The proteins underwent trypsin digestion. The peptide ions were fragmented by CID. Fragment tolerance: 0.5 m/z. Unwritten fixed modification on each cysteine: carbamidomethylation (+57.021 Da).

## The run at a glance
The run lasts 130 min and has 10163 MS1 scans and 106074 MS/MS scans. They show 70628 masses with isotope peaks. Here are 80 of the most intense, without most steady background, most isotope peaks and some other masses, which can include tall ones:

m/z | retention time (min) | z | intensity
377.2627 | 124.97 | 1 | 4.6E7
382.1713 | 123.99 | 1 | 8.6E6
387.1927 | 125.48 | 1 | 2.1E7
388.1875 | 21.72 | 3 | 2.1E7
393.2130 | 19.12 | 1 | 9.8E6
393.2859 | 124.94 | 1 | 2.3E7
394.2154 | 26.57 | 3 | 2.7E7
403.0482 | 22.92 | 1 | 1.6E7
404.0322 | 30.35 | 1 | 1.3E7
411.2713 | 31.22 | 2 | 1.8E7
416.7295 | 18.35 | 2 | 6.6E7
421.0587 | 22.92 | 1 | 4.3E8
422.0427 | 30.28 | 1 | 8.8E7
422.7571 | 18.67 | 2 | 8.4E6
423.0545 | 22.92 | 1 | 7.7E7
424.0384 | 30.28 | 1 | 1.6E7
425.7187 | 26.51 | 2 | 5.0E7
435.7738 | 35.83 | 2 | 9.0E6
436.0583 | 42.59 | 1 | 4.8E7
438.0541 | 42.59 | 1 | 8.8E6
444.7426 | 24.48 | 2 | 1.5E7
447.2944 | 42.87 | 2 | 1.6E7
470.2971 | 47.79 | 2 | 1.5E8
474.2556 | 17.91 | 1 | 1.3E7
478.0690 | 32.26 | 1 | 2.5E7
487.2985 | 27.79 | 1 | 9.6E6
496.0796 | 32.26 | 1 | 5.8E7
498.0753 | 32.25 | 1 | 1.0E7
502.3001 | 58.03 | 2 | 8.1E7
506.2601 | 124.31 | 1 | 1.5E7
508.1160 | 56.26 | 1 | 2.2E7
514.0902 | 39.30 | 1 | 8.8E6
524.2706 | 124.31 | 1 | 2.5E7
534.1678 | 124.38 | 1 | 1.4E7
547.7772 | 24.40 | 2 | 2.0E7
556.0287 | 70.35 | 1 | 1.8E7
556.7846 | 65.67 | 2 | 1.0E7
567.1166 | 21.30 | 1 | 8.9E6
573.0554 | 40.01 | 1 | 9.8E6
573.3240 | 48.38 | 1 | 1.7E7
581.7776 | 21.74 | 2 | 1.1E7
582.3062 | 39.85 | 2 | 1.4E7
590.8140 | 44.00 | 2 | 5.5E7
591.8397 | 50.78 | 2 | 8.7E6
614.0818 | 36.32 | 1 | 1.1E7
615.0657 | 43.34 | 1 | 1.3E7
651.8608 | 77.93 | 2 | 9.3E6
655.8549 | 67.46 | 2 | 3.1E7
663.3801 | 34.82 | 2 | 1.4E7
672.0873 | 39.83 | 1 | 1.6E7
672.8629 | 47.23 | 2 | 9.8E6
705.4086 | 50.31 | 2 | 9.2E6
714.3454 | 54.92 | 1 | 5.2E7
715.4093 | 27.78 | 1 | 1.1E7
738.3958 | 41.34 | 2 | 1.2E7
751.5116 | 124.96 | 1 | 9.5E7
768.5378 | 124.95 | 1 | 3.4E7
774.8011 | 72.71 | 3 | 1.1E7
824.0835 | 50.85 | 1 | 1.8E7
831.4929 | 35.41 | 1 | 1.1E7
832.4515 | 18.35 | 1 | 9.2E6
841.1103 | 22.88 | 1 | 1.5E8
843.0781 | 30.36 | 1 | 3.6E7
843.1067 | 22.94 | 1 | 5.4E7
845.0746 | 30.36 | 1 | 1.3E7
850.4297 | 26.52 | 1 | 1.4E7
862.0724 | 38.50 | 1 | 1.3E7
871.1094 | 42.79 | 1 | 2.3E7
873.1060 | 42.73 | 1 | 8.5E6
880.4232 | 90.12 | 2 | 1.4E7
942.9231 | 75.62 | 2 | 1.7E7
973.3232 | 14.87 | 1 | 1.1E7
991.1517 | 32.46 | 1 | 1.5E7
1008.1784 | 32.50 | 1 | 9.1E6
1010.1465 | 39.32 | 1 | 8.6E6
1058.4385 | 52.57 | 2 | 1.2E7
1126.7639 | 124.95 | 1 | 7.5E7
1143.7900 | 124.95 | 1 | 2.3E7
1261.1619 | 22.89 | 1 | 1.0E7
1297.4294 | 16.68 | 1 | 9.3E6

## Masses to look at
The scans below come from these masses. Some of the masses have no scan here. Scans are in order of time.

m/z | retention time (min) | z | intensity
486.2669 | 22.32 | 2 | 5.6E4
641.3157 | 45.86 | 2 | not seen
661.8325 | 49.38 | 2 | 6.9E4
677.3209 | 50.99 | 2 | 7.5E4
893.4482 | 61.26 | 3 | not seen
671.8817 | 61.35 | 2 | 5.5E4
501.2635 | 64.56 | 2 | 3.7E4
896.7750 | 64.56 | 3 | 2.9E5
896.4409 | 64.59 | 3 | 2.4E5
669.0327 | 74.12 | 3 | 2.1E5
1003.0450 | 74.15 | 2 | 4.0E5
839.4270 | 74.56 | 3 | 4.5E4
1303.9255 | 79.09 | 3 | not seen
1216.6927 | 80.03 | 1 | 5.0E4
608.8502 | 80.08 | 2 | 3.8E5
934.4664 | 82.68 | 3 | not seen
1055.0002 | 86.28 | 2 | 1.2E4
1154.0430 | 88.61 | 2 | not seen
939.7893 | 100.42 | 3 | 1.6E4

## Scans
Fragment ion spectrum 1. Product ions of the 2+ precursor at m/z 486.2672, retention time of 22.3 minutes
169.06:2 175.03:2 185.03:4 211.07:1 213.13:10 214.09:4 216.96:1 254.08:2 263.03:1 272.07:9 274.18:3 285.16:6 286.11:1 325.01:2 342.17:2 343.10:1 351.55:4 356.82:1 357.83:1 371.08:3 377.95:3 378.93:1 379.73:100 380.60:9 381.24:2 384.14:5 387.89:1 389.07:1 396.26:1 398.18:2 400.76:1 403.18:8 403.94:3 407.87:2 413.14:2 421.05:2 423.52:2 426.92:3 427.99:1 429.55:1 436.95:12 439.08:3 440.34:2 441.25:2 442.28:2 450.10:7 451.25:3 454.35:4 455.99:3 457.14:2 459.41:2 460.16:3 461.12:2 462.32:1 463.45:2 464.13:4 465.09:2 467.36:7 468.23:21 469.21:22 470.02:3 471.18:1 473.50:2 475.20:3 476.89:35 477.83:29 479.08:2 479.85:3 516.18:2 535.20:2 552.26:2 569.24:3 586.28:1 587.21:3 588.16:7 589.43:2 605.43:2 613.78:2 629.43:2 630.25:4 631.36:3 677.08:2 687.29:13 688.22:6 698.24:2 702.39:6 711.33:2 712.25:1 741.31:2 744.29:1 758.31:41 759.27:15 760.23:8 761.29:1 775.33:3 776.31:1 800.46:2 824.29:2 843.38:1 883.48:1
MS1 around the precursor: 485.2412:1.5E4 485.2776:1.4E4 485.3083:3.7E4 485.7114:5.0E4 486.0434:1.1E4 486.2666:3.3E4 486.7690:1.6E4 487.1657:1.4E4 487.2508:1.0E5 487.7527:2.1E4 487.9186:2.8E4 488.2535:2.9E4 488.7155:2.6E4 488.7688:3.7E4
Peak labels: 175.03 y1; 274.18 y2; 379.73 y6(2+); 403.18 y3; 436.95 y7(2+); 439.08 b4-NH3; 476.89 prec-H2O(2+); 552.26 b5-NH3; 569.24 b5; 630.25 y5; 758.31 y6; 759.27 y6+i
Possible identities:
1) VNQNIEVR	probable, 90%

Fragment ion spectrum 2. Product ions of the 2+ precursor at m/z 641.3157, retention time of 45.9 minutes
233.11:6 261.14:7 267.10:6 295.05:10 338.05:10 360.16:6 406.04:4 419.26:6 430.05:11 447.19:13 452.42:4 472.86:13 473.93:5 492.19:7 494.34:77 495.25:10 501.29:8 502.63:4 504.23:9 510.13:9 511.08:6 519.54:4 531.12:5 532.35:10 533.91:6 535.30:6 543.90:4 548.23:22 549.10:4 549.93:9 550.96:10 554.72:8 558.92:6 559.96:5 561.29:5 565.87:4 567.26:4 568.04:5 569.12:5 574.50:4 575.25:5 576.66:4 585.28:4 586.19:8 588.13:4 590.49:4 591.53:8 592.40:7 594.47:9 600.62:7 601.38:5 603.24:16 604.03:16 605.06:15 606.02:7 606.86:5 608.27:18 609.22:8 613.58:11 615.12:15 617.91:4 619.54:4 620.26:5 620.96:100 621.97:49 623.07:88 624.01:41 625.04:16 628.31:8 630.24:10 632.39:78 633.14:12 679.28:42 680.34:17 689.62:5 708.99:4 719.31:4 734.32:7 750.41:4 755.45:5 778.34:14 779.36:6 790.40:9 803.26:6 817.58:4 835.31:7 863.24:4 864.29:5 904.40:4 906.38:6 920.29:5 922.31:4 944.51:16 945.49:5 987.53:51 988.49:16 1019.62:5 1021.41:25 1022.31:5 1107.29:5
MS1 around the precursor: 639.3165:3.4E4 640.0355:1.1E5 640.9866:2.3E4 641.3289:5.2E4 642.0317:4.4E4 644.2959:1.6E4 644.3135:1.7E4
Peak labels: 233.11 a2; 261.14 b2; 360.16 y3; 447.19 y4; 504.23 b4; 548.23 y5; 549.10 y5+i; 575.25 a5; 585.28 b5-H2O; 586.19 b5-NH3; 603.24 b5; 632.39 prec-H2O(2+); 679.28 y6; 680.34 y6+i; 734.32 b6; 778.34 y7; 779.36 y7+i; 835.31 b7; 904.40 b8-H2O; 906.38 y8; 922.31 b8; 1021.41 y9; 1022.31 y9+i
Possible identities:
1) FLDQVMTSGQR	confident, 99%

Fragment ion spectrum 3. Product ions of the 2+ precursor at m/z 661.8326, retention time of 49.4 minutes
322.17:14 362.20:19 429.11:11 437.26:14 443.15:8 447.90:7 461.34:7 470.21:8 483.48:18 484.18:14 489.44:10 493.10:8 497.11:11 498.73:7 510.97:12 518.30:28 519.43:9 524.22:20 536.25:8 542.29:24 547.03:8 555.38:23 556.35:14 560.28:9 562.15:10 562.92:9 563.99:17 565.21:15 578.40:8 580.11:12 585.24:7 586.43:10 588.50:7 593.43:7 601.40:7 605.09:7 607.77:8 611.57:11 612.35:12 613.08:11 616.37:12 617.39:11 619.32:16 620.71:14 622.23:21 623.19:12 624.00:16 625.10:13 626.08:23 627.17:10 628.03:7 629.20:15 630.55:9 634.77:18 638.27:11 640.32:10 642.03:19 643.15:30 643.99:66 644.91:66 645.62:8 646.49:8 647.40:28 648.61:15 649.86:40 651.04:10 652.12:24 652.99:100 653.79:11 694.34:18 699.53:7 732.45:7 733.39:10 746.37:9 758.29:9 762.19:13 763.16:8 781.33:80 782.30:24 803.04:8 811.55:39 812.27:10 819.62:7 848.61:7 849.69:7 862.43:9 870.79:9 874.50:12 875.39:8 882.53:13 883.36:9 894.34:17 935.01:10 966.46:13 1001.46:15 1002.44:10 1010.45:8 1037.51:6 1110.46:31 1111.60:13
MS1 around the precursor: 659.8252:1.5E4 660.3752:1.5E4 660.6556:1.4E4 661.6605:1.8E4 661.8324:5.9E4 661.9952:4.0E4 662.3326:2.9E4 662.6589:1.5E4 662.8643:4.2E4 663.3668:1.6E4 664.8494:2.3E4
Peak labels: 322.17 y2; 437.26 y3; 447.90 y7(2+); 542.29 b5; 565.21 y4; 601.40 a6; 652.99 prec-H2O(2+); 694.34 y5; 758.29 b7; 781.33 y6; 782.30 y6+i; 894.34 y7; 1001.46 b9; 1002.44 b9+i; 1110.46 y9; 1111.60 y9+i
Possible identities:
1) LVDTLSEQDFR	confident, 99%

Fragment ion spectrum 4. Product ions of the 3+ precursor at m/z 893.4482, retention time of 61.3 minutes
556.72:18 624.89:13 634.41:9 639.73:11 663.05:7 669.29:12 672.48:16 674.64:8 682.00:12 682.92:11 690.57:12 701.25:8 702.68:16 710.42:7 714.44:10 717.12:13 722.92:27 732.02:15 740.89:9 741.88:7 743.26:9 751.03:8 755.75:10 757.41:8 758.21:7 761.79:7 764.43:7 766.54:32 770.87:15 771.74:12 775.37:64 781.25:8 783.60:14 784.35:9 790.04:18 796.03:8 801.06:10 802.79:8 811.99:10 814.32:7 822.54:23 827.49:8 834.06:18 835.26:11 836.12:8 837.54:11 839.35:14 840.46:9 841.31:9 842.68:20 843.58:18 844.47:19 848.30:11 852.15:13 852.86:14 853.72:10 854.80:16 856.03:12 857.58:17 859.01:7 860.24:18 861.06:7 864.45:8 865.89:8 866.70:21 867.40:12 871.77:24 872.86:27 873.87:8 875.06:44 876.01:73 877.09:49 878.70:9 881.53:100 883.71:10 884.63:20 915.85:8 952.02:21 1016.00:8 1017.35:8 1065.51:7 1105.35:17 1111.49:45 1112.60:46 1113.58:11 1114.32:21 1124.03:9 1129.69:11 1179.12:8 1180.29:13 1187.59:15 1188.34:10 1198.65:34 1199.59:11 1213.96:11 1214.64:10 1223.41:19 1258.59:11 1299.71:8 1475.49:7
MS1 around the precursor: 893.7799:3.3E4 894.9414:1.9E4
Peak labels: 639.73 b12(2+); 690.57 b13(2+); 740.89 b14(2+); 775.37 b15-H2O(2+); 801.06 y15(2+); 857.58 y16(2+); 1111.49 y10; 1114.32 b21(2+); 1187.59 b22(2+); 1198.65 y11; 1199.59 y11+i; 1223.41 b23(2+); 1299.71 y12
Possible identities:
1) TVNVHGDELIVTTTSPYEQAAFASK	confident, 99%

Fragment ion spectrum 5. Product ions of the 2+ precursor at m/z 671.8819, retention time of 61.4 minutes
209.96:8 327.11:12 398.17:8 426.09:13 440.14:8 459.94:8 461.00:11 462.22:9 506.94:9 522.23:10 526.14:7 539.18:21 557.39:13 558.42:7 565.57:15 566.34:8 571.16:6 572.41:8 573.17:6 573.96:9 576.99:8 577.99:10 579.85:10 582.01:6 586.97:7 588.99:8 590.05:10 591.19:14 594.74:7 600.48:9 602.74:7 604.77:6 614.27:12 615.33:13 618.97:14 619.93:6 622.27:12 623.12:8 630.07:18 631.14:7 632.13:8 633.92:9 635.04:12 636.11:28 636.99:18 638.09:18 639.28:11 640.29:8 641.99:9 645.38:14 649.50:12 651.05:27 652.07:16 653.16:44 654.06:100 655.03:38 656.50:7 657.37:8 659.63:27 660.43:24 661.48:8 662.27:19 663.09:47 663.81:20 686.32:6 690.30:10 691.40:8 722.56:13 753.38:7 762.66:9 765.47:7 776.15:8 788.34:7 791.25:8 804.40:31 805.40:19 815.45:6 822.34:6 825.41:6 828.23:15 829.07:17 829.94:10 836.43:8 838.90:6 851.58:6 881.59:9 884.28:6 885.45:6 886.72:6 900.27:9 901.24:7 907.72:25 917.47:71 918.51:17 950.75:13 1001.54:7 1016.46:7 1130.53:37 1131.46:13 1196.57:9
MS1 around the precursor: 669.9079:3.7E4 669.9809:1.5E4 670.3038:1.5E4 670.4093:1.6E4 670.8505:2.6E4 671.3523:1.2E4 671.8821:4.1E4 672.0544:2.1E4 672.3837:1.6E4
Peak labels: 327.11 b3; 398.17 a4; 426.09 b4; 522.23 b5-NH3; 539.18 b5; 591.19 y5; 615.33 y11(2+); 653.16 b6; 663.09 prec-H2O(2+); 690.30 y6; 804.40 y7; 805.40 y7+i; 881.59 b8; 917.47 y8; 918.51 y8+i; 1016.46 y9; 1130.53 y10; 1131.46 y10+i; 1196.57 b11
Possible identities:
1) LVNVLNVEDLSK	confident, 99%

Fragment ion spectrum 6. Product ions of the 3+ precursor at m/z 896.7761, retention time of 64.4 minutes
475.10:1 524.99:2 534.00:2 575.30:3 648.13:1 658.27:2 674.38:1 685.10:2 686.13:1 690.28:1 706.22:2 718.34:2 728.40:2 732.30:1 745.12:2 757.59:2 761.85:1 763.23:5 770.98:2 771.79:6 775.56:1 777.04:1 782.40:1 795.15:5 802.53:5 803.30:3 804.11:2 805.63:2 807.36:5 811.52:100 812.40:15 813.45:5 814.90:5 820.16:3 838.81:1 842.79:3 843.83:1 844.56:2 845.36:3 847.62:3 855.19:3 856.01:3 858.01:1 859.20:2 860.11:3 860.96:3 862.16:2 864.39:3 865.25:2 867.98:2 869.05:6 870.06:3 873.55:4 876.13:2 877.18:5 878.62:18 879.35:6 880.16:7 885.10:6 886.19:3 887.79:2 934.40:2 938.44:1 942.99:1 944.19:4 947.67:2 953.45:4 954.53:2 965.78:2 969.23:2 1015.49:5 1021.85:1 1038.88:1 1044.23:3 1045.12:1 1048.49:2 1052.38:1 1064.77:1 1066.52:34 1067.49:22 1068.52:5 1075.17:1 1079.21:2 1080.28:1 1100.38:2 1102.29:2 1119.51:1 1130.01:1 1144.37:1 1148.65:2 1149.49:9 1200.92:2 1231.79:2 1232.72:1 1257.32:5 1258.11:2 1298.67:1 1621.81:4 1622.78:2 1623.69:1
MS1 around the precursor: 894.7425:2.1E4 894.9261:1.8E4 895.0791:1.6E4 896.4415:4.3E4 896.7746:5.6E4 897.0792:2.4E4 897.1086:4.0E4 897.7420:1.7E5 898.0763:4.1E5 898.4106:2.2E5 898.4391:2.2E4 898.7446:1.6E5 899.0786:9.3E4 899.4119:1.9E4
Peak labels: 575.30 y9(2+); 658.27 y5; 757.59 y6; 811.52 y13(2+); 867.98 y14(2+); 878.62 b9-H2O; 953.45 b10; 954.53 b10+i; 1015.49 b19(2+); 1066.52 b11; 1067.49 b11+i; 1149.49 y9; 1621.81 y13; 1622.78 y13+i
Possible identities:
1) VGSHITEATGIPCQSNDYVQELLR isolated at M+1	probable, 85%

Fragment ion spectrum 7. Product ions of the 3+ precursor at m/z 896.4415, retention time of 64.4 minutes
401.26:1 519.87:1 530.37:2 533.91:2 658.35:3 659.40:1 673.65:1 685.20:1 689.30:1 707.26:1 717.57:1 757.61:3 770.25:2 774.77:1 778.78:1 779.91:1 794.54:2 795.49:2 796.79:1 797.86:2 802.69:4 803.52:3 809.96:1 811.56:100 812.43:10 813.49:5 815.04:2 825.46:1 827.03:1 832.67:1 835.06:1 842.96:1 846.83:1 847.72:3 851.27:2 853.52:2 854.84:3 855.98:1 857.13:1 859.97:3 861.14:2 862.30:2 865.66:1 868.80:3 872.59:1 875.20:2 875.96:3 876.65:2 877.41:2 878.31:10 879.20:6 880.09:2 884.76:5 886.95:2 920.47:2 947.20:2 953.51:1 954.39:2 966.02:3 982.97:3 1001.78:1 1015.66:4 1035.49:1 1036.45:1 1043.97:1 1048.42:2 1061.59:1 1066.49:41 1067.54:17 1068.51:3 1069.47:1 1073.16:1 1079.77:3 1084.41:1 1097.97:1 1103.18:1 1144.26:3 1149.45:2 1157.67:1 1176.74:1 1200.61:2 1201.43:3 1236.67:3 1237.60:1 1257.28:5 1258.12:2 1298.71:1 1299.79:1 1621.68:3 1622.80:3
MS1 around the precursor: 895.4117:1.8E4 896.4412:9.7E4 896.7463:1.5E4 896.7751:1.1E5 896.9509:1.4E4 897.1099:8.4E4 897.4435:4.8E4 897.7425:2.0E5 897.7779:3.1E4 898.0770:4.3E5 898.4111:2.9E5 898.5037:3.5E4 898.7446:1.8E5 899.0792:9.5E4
Peak labels: 658.35 y5; 659.40 y5+i; 757.61 y6; 795.49 b8; 811.56 y13(2+); 878.31 b9-H2O; 879.20 b9-H2O+i; 947.20 y16(2+); 966.02 b18(2+); 1015.66 b19(2+); 1066.49 b11; 1067.54 b11+i; 1079.77 b20(2+); 1144.26 b21(2+); 1236.67 y10; 1237.60 y10+i; 1621.68 y13; 1622.80 y13+i
Possible identities:
1) VGSHITEATGIPCQSNDYVQELLR	confident, 99%

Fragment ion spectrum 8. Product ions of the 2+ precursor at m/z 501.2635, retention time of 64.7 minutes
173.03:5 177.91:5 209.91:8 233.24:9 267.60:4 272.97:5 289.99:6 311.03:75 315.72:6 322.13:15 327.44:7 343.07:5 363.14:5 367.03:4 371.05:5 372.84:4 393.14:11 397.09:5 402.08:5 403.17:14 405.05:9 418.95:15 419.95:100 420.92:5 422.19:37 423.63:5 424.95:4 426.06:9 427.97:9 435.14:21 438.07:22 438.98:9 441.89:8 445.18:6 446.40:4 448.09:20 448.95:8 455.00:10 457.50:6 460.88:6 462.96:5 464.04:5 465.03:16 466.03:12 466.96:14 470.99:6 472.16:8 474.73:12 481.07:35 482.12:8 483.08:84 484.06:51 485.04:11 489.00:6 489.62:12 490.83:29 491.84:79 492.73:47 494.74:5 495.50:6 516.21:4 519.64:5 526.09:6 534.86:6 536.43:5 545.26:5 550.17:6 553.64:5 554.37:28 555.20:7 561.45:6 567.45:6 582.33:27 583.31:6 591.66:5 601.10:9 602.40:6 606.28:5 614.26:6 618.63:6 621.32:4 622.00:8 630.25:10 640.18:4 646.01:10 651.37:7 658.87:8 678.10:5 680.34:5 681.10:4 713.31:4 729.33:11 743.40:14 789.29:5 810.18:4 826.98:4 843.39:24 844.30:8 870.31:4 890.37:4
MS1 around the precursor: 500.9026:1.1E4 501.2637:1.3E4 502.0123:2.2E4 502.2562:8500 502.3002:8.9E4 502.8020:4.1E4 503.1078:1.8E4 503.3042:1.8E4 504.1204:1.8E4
Peak labels: 272.97 b3; 322.13 y2; 402.08 b4-H2O; 403.17 b4-NH3; 422.19 y6(2+); 435.14 y3; 491.84 prec-H2O(2+); 550.17 b5-NH3; 582.33 y4; 583.31 y4+i; 680.34 b6; 729.33 y5; 843.39 y6; 844.30 y6+i
Possible identities:
1) SANFFLFR	confident, 99%

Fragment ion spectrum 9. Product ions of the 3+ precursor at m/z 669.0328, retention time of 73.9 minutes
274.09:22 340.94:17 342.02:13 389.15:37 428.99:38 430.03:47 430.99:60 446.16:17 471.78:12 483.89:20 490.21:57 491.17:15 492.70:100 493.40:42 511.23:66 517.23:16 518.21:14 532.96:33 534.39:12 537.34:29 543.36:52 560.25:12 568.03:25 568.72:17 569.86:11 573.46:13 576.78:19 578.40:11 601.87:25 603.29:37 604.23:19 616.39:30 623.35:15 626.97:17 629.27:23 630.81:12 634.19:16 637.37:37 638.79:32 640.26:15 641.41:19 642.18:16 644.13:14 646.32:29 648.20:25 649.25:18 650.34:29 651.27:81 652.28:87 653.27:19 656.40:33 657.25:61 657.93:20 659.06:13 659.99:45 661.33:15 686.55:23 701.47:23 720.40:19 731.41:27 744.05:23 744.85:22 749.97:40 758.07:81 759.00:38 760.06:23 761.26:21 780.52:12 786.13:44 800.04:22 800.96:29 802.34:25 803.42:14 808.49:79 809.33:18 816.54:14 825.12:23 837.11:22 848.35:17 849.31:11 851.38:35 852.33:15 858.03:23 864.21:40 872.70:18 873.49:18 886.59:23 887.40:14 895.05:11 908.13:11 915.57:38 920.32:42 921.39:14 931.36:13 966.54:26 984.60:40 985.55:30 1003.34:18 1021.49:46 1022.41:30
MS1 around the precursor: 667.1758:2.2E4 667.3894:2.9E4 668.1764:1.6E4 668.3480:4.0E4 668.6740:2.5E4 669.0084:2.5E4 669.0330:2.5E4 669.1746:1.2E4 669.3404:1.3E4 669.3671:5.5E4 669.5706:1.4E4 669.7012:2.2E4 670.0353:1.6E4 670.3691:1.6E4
Peak labels: 446.16 y4; 492.70 y10(2+); 511.23 b10(2+); 517.23 y5; 543.36 y11(2+); 616.39 y6; 638.79 b13(2+); 720.40 b7; 780.52 b16(2+); 837.11 b17(2+); 886.59 b18(2+); 920.32 b9; 921.39 b9+i; 984.60 y10; 985.55 y10+i; 1021.49 b10; 1022.41 b10+i
Possible identities:
1) FIASEGDTVTPGTIVAIVSK	probable, 90%

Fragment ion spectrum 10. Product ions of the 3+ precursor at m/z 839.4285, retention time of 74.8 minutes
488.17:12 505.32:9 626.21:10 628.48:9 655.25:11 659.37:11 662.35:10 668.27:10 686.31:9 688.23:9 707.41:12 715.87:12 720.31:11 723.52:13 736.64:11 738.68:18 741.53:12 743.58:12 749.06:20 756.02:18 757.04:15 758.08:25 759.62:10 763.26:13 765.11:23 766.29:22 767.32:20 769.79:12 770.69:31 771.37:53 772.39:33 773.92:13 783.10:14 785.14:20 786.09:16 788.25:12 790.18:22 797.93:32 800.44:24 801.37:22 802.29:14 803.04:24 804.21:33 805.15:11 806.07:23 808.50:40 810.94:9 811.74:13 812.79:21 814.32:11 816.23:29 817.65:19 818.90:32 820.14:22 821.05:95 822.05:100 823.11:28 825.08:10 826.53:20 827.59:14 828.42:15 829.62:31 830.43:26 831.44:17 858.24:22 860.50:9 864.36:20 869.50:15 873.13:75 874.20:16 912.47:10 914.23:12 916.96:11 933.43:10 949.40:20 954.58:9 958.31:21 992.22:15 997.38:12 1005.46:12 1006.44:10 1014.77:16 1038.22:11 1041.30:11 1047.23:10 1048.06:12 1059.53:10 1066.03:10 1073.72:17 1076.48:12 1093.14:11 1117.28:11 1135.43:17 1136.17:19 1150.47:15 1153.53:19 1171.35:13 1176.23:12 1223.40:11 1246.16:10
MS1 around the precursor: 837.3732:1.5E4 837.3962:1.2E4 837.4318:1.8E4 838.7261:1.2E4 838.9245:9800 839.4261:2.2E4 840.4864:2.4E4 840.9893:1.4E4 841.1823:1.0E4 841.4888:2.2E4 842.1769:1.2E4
Peak labels: 688.23 y13(2+); 720.31 b14(2+); 756.02 b15(2+); 771.37 b7; 772.39 b7+i; 804.21 y7; 805.15 y7+i; 812.79 b16(2+); 829.62 y16(2+); 858.24 b8; 873.13 y17(2+); 1076.48 y10; 1135.43 b22(2+)
Possible identities:
1) TCIILAVSPANADLANSDALQMAR isolated at M+1	probable, 85%

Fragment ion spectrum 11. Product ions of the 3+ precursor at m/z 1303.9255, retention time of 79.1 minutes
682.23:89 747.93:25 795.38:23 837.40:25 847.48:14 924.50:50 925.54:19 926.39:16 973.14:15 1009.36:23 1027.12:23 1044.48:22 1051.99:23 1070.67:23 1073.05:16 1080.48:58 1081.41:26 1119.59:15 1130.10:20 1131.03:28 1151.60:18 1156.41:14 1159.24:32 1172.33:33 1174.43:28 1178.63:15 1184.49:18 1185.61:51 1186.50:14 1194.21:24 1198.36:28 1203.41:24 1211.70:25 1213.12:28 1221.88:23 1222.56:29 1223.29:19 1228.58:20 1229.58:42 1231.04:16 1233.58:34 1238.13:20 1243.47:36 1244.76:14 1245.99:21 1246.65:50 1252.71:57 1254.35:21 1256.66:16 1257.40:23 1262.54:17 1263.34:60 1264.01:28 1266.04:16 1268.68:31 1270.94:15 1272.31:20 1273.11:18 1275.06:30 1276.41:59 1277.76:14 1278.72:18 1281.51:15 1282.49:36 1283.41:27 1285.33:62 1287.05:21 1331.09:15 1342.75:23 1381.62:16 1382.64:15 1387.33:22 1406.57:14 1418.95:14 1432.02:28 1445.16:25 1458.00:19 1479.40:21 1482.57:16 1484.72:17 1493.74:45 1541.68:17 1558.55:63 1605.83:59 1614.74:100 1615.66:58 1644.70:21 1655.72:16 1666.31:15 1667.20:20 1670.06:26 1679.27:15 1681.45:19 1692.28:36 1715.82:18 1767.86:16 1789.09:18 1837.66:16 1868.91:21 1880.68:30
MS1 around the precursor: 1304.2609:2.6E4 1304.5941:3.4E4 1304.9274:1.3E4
Peak labels: 682.23 y5; 795.38 y6; 837.40 b8-H2O; 924.50 y7; 925.54 y7+i; 1080.48 y9; 1081.41 y9+i; 1151.60 y10; 1221.88 y22(2+); 1229.58 b22(2+); 1233.58 y33(3+); 1252.71 y11; 1257.40 y23(2+); 1268.68 b11; 1381.62 y12; 1382.64 y12+i; 1493.74 b28(2+); 1558.55 b29(2+); 1605.83 b30-H2O(2+); 1614.74 b30(2+); 1767.86 y16; 1880.68 y17
Possible identities:
1) LVTPEGEEHEFEAPDDAYILDSAETAGVELPYSCR	probable, 90%

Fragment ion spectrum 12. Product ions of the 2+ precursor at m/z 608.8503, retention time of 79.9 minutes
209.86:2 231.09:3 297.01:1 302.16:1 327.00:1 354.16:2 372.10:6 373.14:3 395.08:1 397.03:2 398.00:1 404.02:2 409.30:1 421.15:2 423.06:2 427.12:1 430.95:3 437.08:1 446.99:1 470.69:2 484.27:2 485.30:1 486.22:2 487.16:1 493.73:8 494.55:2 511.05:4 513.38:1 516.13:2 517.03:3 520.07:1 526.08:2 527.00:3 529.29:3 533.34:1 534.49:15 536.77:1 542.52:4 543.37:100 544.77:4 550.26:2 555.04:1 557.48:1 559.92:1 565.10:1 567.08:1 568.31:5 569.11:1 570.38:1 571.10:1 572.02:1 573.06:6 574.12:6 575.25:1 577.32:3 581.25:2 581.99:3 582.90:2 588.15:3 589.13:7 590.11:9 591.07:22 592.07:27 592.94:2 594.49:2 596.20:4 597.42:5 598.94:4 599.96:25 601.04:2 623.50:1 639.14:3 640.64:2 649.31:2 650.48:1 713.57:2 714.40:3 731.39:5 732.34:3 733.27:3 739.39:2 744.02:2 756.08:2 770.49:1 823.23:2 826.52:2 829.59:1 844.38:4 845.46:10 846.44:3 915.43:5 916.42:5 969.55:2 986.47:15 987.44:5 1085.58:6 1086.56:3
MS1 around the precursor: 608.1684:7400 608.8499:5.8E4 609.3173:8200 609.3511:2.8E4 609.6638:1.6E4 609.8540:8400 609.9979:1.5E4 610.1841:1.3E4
Peak labels: 231.09 y2; 354.16 b5-H2O; 372.10 b5; 373.14 y4; 568.31 b7; 569.11 b7+i; 599.96 prec-H2O(2+); 731.39 b8; 732.34 b8+i; 844.38 b9; 845.46 y8; 846.44 y8+i; 915.43 b10; 916.42 y9; 986.47 b11; 987.44 b11+i; 1085.58 b12; 1086.56 b12+i
Possible identities:
1) VGSGAPVYLAAVL	confident, 99%

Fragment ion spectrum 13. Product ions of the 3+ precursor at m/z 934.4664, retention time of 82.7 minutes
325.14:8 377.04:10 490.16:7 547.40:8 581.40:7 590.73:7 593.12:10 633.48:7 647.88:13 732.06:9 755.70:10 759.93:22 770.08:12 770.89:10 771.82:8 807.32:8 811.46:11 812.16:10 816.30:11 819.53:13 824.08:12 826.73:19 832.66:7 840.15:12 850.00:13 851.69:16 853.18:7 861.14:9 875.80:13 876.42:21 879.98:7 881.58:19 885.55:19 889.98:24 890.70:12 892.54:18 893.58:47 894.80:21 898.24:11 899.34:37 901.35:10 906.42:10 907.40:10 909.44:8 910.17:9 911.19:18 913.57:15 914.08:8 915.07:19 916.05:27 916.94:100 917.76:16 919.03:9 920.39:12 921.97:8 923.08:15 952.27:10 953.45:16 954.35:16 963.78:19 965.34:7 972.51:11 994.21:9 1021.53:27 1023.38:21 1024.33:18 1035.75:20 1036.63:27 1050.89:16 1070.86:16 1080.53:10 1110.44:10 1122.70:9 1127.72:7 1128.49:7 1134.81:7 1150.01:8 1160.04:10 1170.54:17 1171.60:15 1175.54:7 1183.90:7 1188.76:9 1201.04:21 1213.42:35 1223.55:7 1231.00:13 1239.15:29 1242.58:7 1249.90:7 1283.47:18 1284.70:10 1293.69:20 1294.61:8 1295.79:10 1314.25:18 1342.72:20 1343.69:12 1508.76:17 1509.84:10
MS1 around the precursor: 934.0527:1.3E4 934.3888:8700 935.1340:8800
Peak labels: 325.14 b3; 377.04 y3; 490.16 y4; 547.40 y5; 590.73 b10(2+); 759.93 b14(2+); 807.32 b15-H2O(2+); 811.46 y15(2+); 816.30 b15(2+); 876.42 y8; 879.98 y16(2+); 889.98 b16(2+); 963.78 b17(2+); 965.34 y18(2+); 972.51 b8; 1023.38 y9; 1070.86 b19(2+); 1110.44 y20(2+); 1170.54 y10; 1171.60 y10+i; 1175.54 y21(2+); 1213.42 b22(2+); 1239.15 y22(2+); 1283.47 y11; 1293.69 b11; 1294.61 b11+i; 1295.79 y23(2+); 1314.25 b24(2+); 1508.76 y14; 1509.84 y14+i
Possible identities:
1) NPLQEYQVAHIPGALFFDVDGISDR	confident, 99%

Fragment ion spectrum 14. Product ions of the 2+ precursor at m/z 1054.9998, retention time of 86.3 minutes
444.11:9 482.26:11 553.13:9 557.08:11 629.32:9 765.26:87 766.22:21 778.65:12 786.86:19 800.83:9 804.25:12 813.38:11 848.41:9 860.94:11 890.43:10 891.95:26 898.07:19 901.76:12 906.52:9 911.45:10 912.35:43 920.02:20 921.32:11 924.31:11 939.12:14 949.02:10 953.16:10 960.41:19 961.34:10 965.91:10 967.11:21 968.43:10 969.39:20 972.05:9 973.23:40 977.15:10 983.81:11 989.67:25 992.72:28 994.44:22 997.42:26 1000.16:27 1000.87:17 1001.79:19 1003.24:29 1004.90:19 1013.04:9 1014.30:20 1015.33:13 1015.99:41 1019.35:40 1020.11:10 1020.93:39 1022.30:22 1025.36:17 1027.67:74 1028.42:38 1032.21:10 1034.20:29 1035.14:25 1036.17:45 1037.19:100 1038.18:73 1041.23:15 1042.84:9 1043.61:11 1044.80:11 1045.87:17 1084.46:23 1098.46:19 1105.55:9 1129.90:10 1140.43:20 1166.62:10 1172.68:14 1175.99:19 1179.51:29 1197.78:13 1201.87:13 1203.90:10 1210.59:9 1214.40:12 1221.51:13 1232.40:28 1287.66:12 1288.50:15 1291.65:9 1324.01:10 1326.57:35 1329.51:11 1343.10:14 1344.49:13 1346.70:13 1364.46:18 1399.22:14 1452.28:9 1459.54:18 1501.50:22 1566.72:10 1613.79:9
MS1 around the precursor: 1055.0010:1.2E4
Peak labels: 553.13 y5; 765.26 y7; 766.22 y7+i; 804.25 b8-H2O; 912.35 y8; 969.39 b9; 1025.36 y9; 1045.87 prec-H2O(2+); 1084.46 b10; 1140.43 y10; 1179.51 b11-H2O; 1287.66 y11; 1326.57 b12-H2O; 1344.49 b12; 1501.50 y13
Possible identities:
1) FASSSQTLFDLFPDSFGSR	probable, 90%

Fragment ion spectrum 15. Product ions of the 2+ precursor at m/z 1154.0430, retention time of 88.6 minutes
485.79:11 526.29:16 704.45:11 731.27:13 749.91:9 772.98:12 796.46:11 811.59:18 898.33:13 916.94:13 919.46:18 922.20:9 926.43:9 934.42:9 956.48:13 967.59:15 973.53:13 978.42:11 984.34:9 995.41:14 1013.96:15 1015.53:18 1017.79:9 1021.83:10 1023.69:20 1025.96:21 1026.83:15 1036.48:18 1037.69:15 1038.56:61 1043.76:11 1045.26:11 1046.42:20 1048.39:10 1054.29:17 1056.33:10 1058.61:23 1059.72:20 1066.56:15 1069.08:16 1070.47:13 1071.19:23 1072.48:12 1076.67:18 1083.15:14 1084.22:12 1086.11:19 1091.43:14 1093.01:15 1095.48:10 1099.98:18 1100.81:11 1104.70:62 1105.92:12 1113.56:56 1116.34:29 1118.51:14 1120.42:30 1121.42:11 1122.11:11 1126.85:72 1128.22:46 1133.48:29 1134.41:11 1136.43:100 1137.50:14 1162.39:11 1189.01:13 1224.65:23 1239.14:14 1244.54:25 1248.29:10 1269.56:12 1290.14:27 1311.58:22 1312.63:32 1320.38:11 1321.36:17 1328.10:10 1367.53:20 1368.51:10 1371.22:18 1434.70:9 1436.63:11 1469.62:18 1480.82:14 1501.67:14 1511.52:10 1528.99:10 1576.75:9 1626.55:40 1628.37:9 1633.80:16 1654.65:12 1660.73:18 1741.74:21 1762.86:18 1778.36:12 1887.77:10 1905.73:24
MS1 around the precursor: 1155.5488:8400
Peak labels: 796.46 b7; 978.42 b9-H2O; 1038.56 y8; 1083.15 y18(2+); 1118.51 y19(2+); 1224.65 y10; 1269.56 b12; 1311.58 y11; 1367.53 b13-NH3; 1368.51 b13-NH3+i; 1511.52 y13; 1626.55 y14; 1660.73 b15; 1741.74 y15; 1887.77 y16-NH3
Possible identities:
1) AALFYDN(+0.98)SLSGEDIYDPFLR	probable, 85%

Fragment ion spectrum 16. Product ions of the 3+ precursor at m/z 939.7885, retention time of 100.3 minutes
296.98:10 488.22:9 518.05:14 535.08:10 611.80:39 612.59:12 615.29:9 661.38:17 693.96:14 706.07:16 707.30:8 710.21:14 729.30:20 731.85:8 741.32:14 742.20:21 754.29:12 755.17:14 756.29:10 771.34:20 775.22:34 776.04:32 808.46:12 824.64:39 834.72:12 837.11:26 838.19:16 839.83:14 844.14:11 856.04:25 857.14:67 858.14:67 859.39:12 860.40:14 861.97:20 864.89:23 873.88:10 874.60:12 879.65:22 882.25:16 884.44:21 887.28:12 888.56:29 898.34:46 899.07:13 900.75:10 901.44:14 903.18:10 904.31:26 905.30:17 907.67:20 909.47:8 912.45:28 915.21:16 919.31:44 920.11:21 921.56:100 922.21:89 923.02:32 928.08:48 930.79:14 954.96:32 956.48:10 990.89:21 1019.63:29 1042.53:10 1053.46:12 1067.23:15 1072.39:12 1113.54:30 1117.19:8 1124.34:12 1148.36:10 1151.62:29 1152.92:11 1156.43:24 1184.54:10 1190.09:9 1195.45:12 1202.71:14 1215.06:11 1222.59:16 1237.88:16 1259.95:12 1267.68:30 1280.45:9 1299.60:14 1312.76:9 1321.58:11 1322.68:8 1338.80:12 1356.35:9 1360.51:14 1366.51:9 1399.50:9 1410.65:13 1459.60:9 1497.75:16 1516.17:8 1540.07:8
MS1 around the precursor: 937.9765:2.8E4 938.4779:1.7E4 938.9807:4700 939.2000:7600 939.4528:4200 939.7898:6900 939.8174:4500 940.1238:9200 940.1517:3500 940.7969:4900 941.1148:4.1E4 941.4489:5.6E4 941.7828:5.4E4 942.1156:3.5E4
Peak labels: 611.80 b12(2+); 661.38 b13(2+); 824.64 b16(2+); 898.34 b17(2+); 921.56 b9-H2O; 954.96 b18(2+); 1151.62 b11; 1222.59 b12; 1267.68 y10
Possible identities:
1) VALQSPDVELVAVNDPFITTDYM(+15.99)TY	possible, 60%

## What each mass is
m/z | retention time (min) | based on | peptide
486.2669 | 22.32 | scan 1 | VNQNIEVR
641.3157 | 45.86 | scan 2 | FLDQVMTSGQR
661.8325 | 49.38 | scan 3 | LVDTLSEQDFR
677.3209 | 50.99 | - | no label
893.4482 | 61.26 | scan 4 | TVNVHGDELIVTTTSPYEQAAFASK
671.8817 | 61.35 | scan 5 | LVNVLNVEDLSK
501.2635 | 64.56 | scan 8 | SANFFLFR
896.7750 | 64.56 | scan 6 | VGSHITEATGIPCQSNDYVQELLR isolated at M+1
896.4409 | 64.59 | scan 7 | VGSHITEATGIPCQSNDYVQELLR
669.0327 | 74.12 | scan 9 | FIASEGDTVTPGTIVAIVSK
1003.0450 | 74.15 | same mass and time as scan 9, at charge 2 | FIASEGDTVTPGTIVAIVSK
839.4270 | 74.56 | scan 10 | TCIILAVSPANADLANSDALQMAR isolated at M+1
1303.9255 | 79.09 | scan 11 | LVTPEGEEHEFEAPDDAYILDSAETAGVELPYSCR
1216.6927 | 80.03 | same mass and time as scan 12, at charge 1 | VGSGAPVYLAAVL
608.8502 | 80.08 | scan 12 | VGSGAPVYLAAVL
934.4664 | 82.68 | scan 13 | NPLQEYQVAHIPGALFFDVDGISDR
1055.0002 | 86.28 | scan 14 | FASSSQTLFDLFPDSFGSR
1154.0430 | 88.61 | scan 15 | AALFYDN(+0.98)SLSGEDIYDPFLR
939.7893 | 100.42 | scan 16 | VALQSPDVELVAVNDPFITTDYM(+15.99)TY (uncertain)